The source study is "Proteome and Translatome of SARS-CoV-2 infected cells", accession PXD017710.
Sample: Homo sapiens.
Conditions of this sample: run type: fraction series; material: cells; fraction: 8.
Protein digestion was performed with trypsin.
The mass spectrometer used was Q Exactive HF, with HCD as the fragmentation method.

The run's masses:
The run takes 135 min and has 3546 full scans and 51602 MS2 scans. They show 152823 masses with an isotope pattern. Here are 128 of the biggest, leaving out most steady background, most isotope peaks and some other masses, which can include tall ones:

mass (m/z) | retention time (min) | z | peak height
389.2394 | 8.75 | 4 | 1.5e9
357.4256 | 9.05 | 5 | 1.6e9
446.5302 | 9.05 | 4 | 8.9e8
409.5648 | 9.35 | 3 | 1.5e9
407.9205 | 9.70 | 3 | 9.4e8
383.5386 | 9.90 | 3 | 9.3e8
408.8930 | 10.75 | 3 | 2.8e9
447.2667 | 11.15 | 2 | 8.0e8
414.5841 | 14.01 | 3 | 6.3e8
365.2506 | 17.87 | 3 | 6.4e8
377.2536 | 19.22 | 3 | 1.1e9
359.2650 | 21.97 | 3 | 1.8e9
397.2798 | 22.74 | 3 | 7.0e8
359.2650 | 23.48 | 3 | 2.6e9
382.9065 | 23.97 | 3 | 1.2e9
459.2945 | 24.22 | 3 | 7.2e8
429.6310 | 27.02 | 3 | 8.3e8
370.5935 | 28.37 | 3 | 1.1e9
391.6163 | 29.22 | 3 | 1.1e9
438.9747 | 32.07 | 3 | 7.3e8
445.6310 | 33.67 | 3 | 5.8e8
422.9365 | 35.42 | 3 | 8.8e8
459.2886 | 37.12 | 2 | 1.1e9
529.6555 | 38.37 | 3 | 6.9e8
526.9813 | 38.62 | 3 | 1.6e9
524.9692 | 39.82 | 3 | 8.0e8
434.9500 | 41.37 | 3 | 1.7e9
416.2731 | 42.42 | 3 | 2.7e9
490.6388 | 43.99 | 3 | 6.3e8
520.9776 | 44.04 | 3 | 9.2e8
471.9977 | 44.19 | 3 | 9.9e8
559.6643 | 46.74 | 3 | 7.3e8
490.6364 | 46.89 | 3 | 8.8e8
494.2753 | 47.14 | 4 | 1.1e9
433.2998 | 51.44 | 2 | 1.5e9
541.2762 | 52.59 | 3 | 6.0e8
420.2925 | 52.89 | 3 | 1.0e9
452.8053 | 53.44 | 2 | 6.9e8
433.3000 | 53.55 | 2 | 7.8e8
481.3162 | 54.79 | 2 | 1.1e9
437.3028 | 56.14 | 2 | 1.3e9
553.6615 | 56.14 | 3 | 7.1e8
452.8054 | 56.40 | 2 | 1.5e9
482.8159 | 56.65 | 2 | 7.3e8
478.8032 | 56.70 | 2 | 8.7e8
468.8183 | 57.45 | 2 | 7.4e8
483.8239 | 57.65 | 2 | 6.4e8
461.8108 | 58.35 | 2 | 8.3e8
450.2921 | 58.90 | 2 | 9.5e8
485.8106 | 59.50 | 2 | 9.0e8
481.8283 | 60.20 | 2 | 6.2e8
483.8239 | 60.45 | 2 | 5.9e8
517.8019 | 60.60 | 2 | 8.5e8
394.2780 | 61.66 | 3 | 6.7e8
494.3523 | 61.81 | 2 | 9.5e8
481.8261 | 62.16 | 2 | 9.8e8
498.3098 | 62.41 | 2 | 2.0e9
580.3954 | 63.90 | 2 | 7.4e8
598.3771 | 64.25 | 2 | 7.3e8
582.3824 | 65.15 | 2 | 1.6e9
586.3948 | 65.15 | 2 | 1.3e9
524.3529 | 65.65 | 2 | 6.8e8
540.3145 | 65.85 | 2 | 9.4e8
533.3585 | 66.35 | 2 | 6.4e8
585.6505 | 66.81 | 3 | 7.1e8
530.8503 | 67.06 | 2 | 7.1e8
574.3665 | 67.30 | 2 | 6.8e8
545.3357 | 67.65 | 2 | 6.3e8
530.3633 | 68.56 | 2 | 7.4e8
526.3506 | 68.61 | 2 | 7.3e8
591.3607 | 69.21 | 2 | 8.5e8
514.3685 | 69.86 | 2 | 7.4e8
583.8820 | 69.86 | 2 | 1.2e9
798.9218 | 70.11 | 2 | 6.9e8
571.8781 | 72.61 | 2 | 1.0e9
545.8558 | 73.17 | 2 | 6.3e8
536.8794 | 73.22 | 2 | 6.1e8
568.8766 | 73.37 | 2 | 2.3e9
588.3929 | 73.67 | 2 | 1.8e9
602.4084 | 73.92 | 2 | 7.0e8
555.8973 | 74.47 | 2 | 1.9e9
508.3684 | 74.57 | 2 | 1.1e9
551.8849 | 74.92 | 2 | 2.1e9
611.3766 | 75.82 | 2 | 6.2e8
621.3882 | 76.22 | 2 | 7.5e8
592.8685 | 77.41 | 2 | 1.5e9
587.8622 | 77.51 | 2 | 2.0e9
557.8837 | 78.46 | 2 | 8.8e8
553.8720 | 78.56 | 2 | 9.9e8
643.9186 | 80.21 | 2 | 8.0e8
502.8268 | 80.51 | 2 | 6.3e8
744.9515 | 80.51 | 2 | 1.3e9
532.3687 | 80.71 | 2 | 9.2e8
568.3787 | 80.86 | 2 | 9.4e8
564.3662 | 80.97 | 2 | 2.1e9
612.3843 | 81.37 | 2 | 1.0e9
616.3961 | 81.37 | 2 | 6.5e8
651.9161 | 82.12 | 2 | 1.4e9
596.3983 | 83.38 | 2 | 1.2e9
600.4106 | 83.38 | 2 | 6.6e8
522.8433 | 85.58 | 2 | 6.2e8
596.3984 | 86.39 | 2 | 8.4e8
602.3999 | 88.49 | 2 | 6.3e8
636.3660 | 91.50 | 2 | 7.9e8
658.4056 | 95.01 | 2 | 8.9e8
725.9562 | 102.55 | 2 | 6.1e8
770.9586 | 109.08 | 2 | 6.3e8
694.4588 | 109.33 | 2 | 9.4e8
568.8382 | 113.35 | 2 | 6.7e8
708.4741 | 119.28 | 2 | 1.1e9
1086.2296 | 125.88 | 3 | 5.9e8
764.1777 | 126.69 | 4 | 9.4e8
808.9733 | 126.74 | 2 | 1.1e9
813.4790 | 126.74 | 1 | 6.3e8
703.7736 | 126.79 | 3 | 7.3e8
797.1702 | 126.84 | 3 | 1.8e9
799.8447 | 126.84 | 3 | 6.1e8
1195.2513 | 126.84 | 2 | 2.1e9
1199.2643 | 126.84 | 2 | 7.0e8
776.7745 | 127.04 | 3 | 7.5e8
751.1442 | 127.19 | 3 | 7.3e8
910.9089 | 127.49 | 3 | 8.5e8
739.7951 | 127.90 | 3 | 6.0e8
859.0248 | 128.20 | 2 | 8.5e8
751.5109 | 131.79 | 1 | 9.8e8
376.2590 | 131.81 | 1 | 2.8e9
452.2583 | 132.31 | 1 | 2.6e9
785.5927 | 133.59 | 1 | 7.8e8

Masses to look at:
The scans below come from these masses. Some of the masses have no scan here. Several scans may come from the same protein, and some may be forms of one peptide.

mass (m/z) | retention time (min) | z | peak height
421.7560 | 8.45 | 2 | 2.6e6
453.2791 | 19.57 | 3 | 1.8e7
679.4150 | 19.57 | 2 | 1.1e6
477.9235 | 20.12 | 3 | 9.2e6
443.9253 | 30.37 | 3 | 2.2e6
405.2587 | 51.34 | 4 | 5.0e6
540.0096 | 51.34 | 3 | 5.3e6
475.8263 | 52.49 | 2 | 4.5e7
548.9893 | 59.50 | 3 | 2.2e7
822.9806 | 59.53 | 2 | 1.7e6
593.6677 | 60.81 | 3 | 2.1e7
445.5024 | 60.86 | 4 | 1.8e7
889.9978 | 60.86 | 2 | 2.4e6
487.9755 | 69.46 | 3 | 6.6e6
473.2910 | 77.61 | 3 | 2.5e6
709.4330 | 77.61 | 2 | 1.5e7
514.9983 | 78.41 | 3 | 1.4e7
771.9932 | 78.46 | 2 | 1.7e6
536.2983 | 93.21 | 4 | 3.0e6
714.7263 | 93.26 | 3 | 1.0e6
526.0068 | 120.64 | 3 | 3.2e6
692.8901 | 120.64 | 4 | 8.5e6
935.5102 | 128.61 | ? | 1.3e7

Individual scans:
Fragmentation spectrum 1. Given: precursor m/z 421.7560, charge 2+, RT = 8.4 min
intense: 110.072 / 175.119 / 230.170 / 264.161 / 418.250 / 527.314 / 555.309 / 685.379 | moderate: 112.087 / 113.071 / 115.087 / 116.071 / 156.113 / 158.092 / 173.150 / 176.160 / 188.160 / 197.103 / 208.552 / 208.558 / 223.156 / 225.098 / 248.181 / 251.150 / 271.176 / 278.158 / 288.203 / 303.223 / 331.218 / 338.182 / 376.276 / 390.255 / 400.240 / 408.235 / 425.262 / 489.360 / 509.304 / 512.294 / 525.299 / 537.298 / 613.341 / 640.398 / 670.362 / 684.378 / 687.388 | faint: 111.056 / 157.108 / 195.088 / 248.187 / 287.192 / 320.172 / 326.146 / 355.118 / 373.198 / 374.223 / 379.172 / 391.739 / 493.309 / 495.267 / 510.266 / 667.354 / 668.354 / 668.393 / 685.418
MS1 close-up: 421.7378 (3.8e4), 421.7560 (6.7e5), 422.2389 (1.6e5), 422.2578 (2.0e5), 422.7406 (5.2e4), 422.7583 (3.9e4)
Best hit: no peptide assigned

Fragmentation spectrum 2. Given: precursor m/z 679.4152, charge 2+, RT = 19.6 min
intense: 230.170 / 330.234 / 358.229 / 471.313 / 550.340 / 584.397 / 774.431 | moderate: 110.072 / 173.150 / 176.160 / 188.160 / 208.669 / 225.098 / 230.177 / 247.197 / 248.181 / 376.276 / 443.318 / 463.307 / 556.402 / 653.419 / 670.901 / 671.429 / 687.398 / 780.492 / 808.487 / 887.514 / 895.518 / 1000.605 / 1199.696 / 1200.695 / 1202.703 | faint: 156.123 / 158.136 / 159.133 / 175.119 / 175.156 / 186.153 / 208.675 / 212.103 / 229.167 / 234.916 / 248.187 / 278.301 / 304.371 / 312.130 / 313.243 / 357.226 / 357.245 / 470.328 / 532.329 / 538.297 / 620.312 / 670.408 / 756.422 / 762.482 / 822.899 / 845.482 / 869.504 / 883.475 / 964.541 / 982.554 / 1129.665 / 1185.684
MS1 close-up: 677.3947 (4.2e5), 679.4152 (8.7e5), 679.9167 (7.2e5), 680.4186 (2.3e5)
Best hit: [TMT6plex]-QIISHSSK[TMT6plex] (prob. 0.99)
From: Rab3 GTPase-activating protein catalytic subunit (RAB3GAP1, Q15042)
Peaks accounted for:
110.072	immonium H
225.098	int(SH)
230.170	tag ion
312.130	int(SHS)
330.234	a1
358.229	b1
376.276	y1
443.318	a2
463.307	y2
471.313	b2
532.329	y3-H2O
550.340	y3
556.402	a3
584.397	b3
653.419	b4-H2O
670.408	prec-H2O^2+
670.901	prec-NH3^2+
671.429	b4
687.398	y4
756.422	y5-H2O
774.431	y5
780.492	a5
808.487	b5
869.504	y6-H2O
887.514	y6
895.518	b6
964.541	b7-H2O
982.554	b7
1000.605	y7

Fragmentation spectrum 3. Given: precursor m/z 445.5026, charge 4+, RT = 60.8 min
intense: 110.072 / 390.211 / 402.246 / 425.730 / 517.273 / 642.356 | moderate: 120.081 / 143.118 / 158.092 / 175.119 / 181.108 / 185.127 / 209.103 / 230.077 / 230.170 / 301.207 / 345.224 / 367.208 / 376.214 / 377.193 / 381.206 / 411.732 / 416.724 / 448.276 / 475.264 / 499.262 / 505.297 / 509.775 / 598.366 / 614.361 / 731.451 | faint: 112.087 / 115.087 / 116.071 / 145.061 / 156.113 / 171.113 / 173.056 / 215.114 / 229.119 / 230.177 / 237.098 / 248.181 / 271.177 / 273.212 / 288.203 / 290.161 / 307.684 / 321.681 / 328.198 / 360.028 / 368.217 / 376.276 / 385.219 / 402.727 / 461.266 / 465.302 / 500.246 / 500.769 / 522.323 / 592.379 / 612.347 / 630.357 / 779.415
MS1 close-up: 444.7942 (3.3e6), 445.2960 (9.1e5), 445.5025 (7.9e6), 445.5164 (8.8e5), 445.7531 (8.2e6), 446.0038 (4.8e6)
Best hit: [TMT6plex]-AFGHHAVSLLDGGLR (prob. 0.99)
From: 3-mercaptopyruvate sulfurtransferase (MPST, P25325)
Peaks accounted for:
110.072	immonium H
112.087	immonium R-NH3
120.081	immonium F
143.118	int(AV-CO)
145.061	int(DG-CO)
158.092	y1-NH3
171.113	int(AV)
173.056	int(DG)
175.119	y1
181.108	int(HA-CO)
209.103	int(HA)
229.119	int(LD)
230.077	int(DGG)
230.170	tag ion
271.177	y2-NH3
273.212	a1
288.203	y2
301.207	b1
321.681	b4^2+
328.198	y3-NH3
345.224	y3
381.206	b5-H2O^2+
385.219	y4-NH3
390.211	b5^2+
402.246	y4
416.724	b6-H2O^2+
425.730	b6^2+
448.276	b2
475.264	b7^2+
499.262	y5-H2O
500.246	y5-NH3
505.297	b3
509.775	b8-H2O^2+
517.273	y5
612.347	y6-H2O
614.361	a4
630.357	y6
642.356	b4
779.415	b5

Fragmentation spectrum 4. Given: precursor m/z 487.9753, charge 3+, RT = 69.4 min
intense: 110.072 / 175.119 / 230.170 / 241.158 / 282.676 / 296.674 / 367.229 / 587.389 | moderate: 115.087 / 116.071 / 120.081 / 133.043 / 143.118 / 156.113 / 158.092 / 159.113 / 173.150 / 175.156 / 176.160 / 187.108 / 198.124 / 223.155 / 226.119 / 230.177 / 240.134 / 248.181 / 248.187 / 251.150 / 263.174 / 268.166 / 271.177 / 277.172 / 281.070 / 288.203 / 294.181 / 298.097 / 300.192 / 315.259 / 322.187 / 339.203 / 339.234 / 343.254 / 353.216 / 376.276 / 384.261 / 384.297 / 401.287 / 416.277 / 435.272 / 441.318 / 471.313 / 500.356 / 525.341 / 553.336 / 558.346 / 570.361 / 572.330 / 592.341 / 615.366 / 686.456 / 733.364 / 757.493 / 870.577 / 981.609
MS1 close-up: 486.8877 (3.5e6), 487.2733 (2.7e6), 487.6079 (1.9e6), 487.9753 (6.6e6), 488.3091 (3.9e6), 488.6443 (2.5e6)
Best hit: [TMT6plex]-HPQLAVSVILR (prob. 0.99)
From: Alpha-fetoprotein (AFP, P02771)
Peaks accounted for:
110.072	immonium H
158.092	y1-NH3
159.113	int(VS-CO)
175.119	y1
187.108	int(VS)
198.124	int(PQ-CO)
226.119	int(PQ)
230.170	tag ion
271.177	y2-NH3
288.203	y2
296.674	b3^2+
300.192	int(SVI)
339.203	int(PQL)
339.234	a1
353.216	b4^2+
367.229	b1
384.261	y3-NH3
401.287	y3
500.356	y4
570.361	y5-NH3
587.389	y5
592.341	b3
686.456	y6
757.493	y7
870.577	y8
981.609	y9-NH3
Further peaks fit a co-eluting peptide: [TMT6plex]-LQSGIC[Carbamidomethyl]HLFR [z=3] - y2 322.187, y3 435.272, b2 471.313, b3 558.346, y4 572.330, b4 615.366

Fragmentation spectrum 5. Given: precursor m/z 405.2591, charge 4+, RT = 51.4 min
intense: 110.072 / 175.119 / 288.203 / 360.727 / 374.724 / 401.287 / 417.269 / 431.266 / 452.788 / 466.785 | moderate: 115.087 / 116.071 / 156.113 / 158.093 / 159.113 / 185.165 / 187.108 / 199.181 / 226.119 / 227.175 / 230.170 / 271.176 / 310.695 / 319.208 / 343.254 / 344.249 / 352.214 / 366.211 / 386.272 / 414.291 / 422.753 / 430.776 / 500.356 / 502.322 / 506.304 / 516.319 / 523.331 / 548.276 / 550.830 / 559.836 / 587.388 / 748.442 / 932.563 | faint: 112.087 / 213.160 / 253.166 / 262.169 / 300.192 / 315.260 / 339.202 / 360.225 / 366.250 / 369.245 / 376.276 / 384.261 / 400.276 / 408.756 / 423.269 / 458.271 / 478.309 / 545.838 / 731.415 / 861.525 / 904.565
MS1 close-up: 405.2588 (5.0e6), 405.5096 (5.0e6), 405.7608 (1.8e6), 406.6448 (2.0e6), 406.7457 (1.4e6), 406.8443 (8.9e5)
Relative to scan 4, the neutral mass is about 156.10 Da heavier. The peaks in common include that scan's y1, y2, y3, y4 and y5. Shifted by that mass, divided by the ion's charge: that scan's b1 to 523.331 (b2 here), b3 to 748.442 (b4 here), b3^2+ to 374.724 (b4^2+ here), b4^2+ to 431.266 (b5^2+ here).
Best hit: [TMT6plex]-RHPQLAVSVILR (prob. 0.99)
From: Alpha-fetoprotein (AFP, P02771)
Peaks accounted for:
110.072	immonium H
112.087	immonium R-NH3
158.093	y1-NH3
159.113	int(VS-CO)
175.119	y1
185.165	int(VI-CO)
187.108	int(VS)
199.181	int(IL-CO)
213.160	int(VI)
226.119	int(PQ)
227.175	int(IL)
230.170	tag ion
253.166	b2-H2O^2+
262.169	b2^2+
271.176	y2-NH3
288.203	y2
300.192	int(SVI)
310.695	b3^2+
339.202	int(PQL)
366.211	b4-NH3^2+
374.724	b4^2+
384.261	y3-NH3
386.272	b1
401.287	y3
422.753	b5-NH3^2+
431.266	b5^2+
458.271	b6-NH3^2+
466.785	b6^2+
500.356	y4
506.304	b2-NH3
516.319	b7^2+
523.331	b2
550.830	b8-H2O^2+
559.836	b8^2+
587.388	y5
731.415	b4-NH3
748.442	b4
861.525	b5
904.565	a6
932.563	b6

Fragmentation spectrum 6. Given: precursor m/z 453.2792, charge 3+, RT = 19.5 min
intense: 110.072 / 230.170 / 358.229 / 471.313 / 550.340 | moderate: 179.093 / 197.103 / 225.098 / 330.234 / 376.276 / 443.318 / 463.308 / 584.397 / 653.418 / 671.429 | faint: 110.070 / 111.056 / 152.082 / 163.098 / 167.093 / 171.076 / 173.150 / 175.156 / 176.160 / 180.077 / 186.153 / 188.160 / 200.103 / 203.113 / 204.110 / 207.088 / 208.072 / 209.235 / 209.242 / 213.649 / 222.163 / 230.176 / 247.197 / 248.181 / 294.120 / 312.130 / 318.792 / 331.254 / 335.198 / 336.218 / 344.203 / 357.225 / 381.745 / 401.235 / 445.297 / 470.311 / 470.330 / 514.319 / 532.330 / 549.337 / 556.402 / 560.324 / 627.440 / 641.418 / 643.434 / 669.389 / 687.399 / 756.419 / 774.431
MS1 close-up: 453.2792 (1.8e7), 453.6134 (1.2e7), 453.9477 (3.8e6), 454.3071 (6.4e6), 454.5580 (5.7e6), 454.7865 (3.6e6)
Same neutral mass as scan 2, in a different charge state and at about the same time. Recurring here: that scan's b2, b3, b4, y1, y2, y3, y4 and y5.
Best hit: [TMT6plex]-QIISHSSK[TMT6plex] (prob. 0.99)
From: Rab3 GTPase-activating protein catalytic subunit (RAB3GAP1, Q15042)
Peaks accounted for:
110.072	immonium H
197.103	int(SH-CO)
207.088	int(SH-H2O)
225.098	int(SH)
230.170	tag ion
294.120	int(SHS-H2O)
312.130	int(SHS)
330.234	a1
335.198	y4-H2O^2+
344.203	y4^2+
358.229	b1
376.276	y1
443.318	a2
445.297	y2-H2O
463.308	y2
471.313	b2
532.330	y3-H2O
550.340	y3
556.402	a3
584.397	b3
643.434	a4
653.418	b4-H2O
669.389	y4-H2O
671.429	b4
687.399	y4
756.419	y5-H2O
774.431	y5

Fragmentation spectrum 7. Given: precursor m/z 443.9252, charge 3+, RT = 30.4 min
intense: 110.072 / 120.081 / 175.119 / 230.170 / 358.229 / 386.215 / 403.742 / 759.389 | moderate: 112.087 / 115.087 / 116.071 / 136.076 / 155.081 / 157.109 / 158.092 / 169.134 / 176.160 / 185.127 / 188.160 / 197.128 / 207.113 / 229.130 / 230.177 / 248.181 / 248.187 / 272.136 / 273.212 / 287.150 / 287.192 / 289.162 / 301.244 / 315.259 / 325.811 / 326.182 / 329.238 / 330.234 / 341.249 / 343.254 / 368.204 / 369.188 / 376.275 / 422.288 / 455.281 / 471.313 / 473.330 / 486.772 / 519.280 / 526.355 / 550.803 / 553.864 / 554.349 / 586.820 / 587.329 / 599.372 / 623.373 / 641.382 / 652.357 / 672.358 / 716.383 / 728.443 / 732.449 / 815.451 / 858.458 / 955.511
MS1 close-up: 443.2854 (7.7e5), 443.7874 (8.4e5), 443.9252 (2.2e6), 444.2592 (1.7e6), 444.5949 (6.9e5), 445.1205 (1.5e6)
Best hit: [TMT6plex]-GAPVSFRPGGR (prob. 0.99)
From: Nucleolar MIF4G domain-containing protein 1 (NOM1, Q5C9Z4)
Peaks accounted for:
112.087	immonium R-NH3
120.081	immonium F
155.081	int(PG)
157.109	y1-H2O
158.092	y1-NH3
169.134	int(PV-CO)
175.119	y1
197.128	int(PV)
230.170	tag ion
272.136	y3-NH3
287.192	b1
289.162	y3
330.234	a2
358.229	b2
368.204	y4-H2O
369.188	y4-NH3
386.215	y4
455.281	b3
486.772	y9^2+
526.355	a4
554.349	b4
587.329	int(PVSFR)
623.373	b5-H2O
641.382	b5
672.358	y6-NH3
759.389	y7-NH3
858.458	y8-NH3
955.511	y9-NH3

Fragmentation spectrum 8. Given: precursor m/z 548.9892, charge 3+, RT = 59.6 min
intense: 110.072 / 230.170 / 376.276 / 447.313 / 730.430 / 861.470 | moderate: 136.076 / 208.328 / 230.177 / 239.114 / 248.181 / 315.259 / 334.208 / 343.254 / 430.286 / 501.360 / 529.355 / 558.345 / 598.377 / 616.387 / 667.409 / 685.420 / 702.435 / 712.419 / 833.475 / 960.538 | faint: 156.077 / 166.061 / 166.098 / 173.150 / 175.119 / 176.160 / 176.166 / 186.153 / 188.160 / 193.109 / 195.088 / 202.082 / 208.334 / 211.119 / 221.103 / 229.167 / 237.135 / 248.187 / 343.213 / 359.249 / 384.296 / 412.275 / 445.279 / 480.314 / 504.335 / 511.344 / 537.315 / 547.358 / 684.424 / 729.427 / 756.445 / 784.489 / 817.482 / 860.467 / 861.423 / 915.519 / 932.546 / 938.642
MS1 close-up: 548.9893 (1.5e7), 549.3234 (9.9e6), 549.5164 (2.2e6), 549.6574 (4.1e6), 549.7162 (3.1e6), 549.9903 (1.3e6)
Best hit: [TMT6plex]-LSVSNMVHTAK[TMT6plex] (prob. 0.99)
From: Rab3 GTPase-activating protein catalytic subunit (RAB3GAP1, Q15042)
Peaks accounted for:
110.072	immonium H
202.082	int(SN)
211.119	int(HT-CO)
221.103	int(HT-H2O)
230.170	tag ion
237.135	int(VH)
239.114	int(HT)
315.259	a1
334.208	y4-H2O^2+
343.213	y4^2+
343.254	b1
359.249	y1-NH3
376.276	y1
412.275	b2-H2O
430.286	b2
447.313	y2
501.360	a3
511.344	b3-H2O
529.355	b3
598.377	b4-H2O
616.387	b4
667.409	y4-H2O
685.420	y4
702.435	a5
712.419	b5-H2O
730.430	b5
784.489	y5
833.475	a6
861.470	b6
932.546	a7
960.538	b7

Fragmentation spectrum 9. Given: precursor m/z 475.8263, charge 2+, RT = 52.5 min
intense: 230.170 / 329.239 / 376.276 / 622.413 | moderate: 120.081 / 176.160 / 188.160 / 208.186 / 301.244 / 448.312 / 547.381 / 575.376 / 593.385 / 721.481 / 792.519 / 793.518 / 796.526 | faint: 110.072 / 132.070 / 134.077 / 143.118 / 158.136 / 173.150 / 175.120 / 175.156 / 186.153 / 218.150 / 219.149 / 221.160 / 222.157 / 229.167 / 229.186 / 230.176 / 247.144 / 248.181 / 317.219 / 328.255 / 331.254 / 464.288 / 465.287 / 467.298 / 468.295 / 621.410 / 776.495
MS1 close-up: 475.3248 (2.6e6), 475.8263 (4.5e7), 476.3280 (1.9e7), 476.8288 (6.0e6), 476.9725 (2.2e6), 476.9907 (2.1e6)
Best hit: unassigned

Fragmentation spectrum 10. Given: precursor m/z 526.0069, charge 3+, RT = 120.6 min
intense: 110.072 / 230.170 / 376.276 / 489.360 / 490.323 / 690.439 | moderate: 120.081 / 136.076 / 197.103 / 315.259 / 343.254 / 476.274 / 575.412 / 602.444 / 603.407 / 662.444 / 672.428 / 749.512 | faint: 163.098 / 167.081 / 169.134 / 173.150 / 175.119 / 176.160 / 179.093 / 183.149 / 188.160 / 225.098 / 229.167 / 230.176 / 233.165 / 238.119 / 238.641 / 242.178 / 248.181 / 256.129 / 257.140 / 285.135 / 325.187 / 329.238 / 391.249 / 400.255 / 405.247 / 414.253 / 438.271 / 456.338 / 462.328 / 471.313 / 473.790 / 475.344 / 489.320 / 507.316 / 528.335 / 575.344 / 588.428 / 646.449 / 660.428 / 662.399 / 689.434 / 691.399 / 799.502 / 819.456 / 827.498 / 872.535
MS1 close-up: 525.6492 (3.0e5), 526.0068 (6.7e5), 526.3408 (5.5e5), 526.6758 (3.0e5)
Best hit: [TMT6plex]-LFISHFLLK[TMT6plex] (prob. 0.99)
From: Nucleolar MIF4G domain-containing protein 1 (NOM1, Q5C9Z4)
Peaks accounted for:
110.072	immonium H
120.081	immonium F
197.103	int(SH-CO)
225.098	int(SH)
230.170	tag ion
257.140	int(HF-CO)
285.135	int(HF)
315.259	a1
343.254	b1
376.276	y1
405.247	b5-H2O^2+
414.253	b5^2+
462.328	a2
489.360	y2
490.323	b2
575.412	a3
602.444	y3
603.407	b3
662.444	a4
672.428	b4-H2O
690.439	b4
749.512	y4
799.502	a5
827.498	b5

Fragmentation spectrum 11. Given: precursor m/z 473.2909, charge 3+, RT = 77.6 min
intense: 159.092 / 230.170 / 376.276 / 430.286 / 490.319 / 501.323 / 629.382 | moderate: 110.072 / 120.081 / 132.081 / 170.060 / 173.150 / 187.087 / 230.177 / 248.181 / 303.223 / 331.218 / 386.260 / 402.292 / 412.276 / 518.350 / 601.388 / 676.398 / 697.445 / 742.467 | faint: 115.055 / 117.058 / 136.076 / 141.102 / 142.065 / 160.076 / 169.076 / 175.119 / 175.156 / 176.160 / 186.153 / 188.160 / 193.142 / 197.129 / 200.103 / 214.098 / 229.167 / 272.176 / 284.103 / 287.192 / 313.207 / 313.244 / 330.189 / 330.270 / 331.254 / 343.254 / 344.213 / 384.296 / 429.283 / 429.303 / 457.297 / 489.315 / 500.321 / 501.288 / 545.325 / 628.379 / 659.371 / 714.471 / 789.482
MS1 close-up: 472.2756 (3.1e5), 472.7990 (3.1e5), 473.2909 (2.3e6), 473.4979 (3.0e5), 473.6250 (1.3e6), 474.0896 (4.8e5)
Best hit: [TMT6plex]-TVAQLWNK[TMT6plex] (prob. 0.99)
From: tRNA N6-adenosine threonylcarbamoyltransferase (OSGEP, Q9NPF4)
Peaks accounted for:
159.092	immonium W
200.103	int(AQ)
230.170	tag ion
303.223	a1
330.189	y3-NH3^2+
331.218	b1
376.276	y1
402.292	a2
412.276	b2-H2O
430.286	b2
490.319	y2
501.323	b3
601.388	a4
629.382	b4
659.371	y3-NH3
676.398	y3
714.471	a5
742.467	b5
789.482	y4

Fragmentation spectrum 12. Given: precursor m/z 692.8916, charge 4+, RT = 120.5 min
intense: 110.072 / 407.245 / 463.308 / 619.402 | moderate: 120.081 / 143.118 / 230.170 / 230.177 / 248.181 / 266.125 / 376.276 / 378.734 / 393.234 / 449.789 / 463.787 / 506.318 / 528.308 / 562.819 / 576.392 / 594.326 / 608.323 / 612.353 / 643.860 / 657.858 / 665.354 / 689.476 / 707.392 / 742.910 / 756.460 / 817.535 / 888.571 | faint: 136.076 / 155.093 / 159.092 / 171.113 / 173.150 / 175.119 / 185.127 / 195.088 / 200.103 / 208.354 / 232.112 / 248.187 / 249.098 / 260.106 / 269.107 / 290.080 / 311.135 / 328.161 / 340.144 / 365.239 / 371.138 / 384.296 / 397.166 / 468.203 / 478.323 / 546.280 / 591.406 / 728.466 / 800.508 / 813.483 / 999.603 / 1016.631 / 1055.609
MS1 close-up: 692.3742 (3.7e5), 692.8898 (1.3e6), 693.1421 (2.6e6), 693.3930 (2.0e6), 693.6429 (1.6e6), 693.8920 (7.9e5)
Best hit: [TMT6plex]-YLLHGLEC[Carbamidomethyl]VVAMHQAQLISK[TMT6plex] (prob. 0.99)
From: Eukaryotic translation initiation factor 5 (EIF5, P55010)
Peaks accounted for:
110.072	immonium H
136.076	immonium Y
143.118	int(GL-CO)
171.113	int(GL)
195.088	int(HG)
200.103	int(QA)
230.170	tag ion
232.112	int(C[Carbamidomethyl]V-CO)
260.106	int(C[Carbamidomethyl]V)
266.125	int(HQ)
269.107	int(MH)
290.080	int(EC[Carbamidomethyl])
328.161	int(QAQ)
340.144	int(AMH)
365.239	a1
376.276	y1
378.734	b4^2+
393.234	b1
397.166	int(MHQ)
407.245	b5^2+
463.308	y2
463.787	b6^2+
468.203	int(AMHQ)
478.323	a2
506.318	b2
528.308	b7^2+
576.392	y3
591.406	a3
608.323	b8^2+
619.402	b3
657.858	b9^2+
689.476	y4
707.392	b10^2+
728.466	a4
742.910	b11^2+
756.460	b4
800.508	y5-NH3
813.483	b5
817.535	y5
888.571	y6
999.603	y7-NH3
1016.631	y7
1055.609	b7

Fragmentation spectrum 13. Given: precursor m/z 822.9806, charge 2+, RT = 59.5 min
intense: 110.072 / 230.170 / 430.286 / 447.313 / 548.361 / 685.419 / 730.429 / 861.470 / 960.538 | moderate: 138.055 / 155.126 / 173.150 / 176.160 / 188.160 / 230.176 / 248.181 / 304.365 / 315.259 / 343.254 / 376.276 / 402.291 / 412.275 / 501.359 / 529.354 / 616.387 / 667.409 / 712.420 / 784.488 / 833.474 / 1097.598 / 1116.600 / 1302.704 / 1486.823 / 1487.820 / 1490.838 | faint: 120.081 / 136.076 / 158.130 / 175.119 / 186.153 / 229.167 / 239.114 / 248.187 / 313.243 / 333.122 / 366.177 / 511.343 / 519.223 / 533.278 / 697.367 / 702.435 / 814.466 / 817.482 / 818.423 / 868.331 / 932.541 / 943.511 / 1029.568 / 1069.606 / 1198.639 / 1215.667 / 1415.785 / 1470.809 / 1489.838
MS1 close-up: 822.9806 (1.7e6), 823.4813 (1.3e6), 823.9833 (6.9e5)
The same neutral mass as scan 8, in a different charge state and at about the same time. The peaks in common include scan 8's b4, b5, b6, b7, y1, y2, y4 and y5.
Best hit: [TMT6plex]-LSVSNMVHTAK[TMT6plex] (prob. 0.99)
From: Rab3 GTPase-activating protein catalytic subunit (RAB3GAP1, Q15042)
Peaks accounted for:
110.072	immonium H
230.170	tag ion
239.114	int(HT)
315.259	a1
333.122	int(SNM)
343.254	b1
376.276	y1
402.291	a2
412.275	b2-H2O
430.286	b2
447.313	y2
501.359	a3
511.343	b3-H2O
529.354	b3
548.361	y3
616.387	b4
667.409	y4-H2O
685.419	y4
702.435	a5
712.420	b5-H2O
730.429	b5
784.488	y5
814.466	prec-NH3^2+
833.474	a6
861.470	b6
932.541	a7
943.511	b7-NH3
960.538	b7
1029.568	y7
1069.606	a8
1097.598	b8
1116.600	y8
1198.639	b9
1215.667	y9
1302.704	y10

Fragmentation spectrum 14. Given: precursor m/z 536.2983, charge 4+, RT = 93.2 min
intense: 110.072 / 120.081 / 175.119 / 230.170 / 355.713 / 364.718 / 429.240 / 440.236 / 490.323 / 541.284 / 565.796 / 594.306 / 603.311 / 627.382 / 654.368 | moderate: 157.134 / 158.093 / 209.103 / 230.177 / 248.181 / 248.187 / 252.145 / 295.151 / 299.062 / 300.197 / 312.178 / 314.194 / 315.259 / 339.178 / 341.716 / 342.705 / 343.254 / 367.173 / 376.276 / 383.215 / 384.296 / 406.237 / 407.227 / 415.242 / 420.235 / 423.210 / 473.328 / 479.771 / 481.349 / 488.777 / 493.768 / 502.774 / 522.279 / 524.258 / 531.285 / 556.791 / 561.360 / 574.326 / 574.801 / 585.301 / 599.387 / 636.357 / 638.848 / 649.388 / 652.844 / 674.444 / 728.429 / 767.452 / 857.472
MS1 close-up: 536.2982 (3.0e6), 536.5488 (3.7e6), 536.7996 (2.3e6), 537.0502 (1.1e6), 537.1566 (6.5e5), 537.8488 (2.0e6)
Best hit: [TMT6plex]-IFHTEFGSGVAILTGAHR (prob. 0.99)
From: Vacuolar protein sorting-associated protein 16 homolog (VPS16, Q9H269)
Peaks accounted for:
110.072	immonium H
120.081	immonium F
158.093	y1-NH3
175.119	y1
209.103	int(AH)
230.170	tag ion
295.151	y2-NH3
312.178	y2
314.194	b3^2+
315.259	a1
343.254	b1
355.713	b4-H2O^2+
364.718	b4^2+
367.173	int(TGAH)
383.215	y3
420.235	b5-H2O^2+
423.210	y4-NH3
429.240	b5^2+
440.236	y4
490.323	b2
493.768	b6-H2O^2+
502.774	b6^2+
522.279	b7-H2O^2+
524.258	y5-NH3
531.285	b7^2+
541.284	y5
565.796	b8-H2O^2+
574.801	b8^2+
594.306	b9-H2O^2+
599.387	a3
603.311	b9^2+
627.382	b3
636.357	y6-H2O
652.844	b10^2+
654.368	y6
728.429	b4
767.452	y7
857.472	b5

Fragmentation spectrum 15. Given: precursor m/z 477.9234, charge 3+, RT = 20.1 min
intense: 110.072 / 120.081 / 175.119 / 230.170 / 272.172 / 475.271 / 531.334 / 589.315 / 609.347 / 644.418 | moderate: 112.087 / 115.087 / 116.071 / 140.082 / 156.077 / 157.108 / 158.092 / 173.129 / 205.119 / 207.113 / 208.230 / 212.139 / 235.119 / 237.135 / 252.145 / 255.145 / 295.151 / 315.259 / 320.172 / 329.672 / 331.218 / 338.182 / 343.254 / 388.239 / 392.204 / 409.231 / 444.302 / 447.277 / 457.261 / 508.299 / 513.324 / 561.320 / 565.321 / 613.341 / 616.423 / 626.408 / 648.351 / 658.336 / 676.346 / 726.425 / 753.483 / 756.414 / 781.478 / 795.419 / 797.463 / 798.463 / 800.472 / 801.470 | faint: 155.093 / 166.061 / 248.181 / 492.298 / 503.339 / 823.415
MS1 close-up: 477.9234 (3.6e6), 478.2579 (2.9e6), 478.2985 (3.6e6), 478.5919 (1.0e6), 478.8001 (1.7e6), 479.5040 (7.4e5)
Best hit: [TMT6plex]-TGSNSFTVHPR (prob. 0.99)
From: Taperin (TPRN, Q4KMQ1)
Peaks accounted for:
110.072	immonium H
112.087	immonium R-NH3
120.081	immonium F
157.108	y1-H2O
158.092	y1-NH3
175.119	y1
205.119	y3^2+
230.170	tag ion
235.119	int(HP)
237.135	int(VH)
255.145	y2-NH3
272.172	y2
320.172	int(TVH-H2O)
331.218	b1
338.182	int(TVH)
388.239	b2
392.204	y3-NH3
409.231	y3
447.277	a3
457.261	b3-H2O
475.271	b3
508.299	y4
561.320	a4
589.315	b4
609.347	y5
648.351	a5
658.336	b5-H2O
676.346	b5
756.414	y6
795.419	a6
823.415	b6

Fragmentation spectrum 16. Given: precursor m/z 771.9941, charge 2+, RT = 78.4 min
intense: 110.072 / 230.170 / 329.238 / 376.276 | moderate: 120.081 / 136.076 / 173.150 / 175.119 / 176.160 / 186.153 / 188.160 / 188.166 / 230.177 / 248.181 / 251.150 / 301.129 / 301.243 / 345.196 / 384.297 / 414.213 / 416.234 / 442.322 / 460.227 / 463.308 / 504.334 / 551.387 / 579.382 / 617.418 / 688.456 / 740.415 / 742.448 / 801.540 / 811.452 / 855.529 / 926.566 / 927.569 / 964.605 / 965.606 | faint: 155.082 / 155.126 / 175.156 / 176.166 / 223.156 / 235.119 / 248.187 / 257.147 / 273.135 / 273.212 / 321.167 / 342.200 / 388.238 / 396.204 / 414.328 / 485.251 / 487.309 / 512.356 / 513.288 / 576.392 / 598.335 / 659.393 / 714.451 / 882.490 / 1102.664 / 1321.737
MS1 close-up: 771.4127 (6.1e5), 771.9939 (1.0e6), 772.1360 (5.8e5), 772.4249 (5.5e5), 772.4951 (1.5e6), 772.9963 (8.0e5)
Best hit: [TMT6plex]-VLHYLAIQK[TMT6plex] (prob. 0.99)
From: Rab3 GTPase-activating protein catalytic subunit (RAB3GAP1, Q15042)
Peaks accounted for:
110.072	immonium H
136.076	immonium Y
223.156	int(LH-CO)
230.170	tag ion
251.150	int(LH)
273.135	int(HY-CO)
301.129	int(HY)
301.243	a1
329.238	b1
376.276	y1
414.213	int(LHY)
414.328	a2
442.322	b2
485.251	int(HYLA)
487.309	y2-NH3
504.334	y2
551.387	a3
579.382	b3
617.418	y3
688.456	y4
714.451	a4
742.448	b4
801.540	y5
855.529	b5
926.566	b6
964.605	y6
965.606	y6 13C

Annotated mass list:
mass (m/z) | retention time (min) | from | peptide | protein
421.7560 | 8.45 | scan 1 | unassigned | -
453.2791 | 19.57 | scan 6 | [TMT6plex]-QIISHSSK[TMT6plex] | RAB3GAP1
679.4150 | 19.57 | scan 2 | [TMT6plex]-QIISHSSK[TMT6plex] | RAB3GAP1
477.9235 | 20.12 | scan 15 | [TMT6plex]-TGSNSFTVHPR | TPRN
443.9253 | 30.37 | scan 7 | [TMT6plex]-GAPVSFRPGGR | NOM1
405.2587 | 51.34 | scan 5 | [TMT6plex]-RHPQLAVSVILR | AFP
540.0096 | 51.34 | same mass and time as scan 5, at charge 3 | [TMT6plex]-RHPQLAVSVILR | AFP
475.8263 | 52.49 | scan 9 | unassigned | -
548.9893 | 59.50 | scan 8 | [TMT6plex]-LSVSNMVHTAK[TMT6plex] | RAB3GAP1
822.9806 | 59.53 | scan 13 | [TMT6plex]-LSVSNMVHTAK[TMT6plex] | RAB3GAP1
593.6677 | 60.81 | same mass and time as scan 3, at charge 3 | [TMT6plex]-AFGHHAVSLLDGGLR | MPST
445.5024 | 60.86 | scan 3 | [TMT6plex]-AFGHHAVSLLDGGLR | MPST
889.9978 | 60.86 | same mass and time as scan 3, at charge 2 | [TMT6plex]-AFGHHAVSLLDGGLR | MPST
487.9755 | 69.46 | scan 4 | [TMT6plex]-HPQLAVSVILR | AFP
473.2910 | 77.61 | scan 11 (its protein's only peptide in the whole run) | [TMT6plex]-TVAQLWNK[TMT6plex] | OSGEP (rests on one peptide)
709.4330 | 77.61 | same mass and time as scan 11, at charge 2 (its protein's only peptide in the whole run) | [TMT6plex]-TVAQLWNK[TMT6plex] | OSGEP (rests on one peptide)
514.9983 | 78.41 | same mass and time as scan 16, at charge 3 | [TMT6plex]-VLHYLAIQK[TMT6plex] | RAB3GAP1
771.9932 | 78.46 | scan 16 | [TMT6plex]-VLHYLAIQK[TMT6plex] | RAB3GAP1
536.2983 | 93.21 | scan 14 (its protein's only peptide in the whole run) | [TMT6plex]-IFHTEFGSGVAILTGAHR | VPS16 (rests on one peptide)
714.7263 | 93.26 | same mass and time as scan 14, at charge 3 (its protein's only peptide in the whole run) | [TMT6plex]-IFHTEFGSGVAILTGAHR | VPS16 (rests on one peptide)
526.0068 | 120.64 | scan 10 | [TMT6plex]-LFISHFLLK[TMT6plex] | NOM1
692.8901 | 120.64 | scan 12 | [TMT6plex]-YLLHGLEC[Carbamidomethyl]VVAMHQAQLISK[TMT6plex] | EIF5
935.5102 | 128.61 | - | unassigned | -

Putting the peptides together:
- Scans 2, 6, 8, 13 and 16: 3 peptides of Rab3 GTPase-activating protein catalytic subunit (RAB3GAP1, Q15042). These scans cover residues 378-388, 764-772 and 810-817 of its 981 residues.
- Scans 4 and 5: 2 peptides of Alpha-fetoprotein (AFP, P02771). These scans cover residues 361-372 of its 609 residues.
- Scans 7 and 10: 2 peptides of Nucleolar MIF4G domain-containing protein 1 (NOM1, Q5C9Z4). These scans cover residues 69-79 and 819-827 of its 860 residues.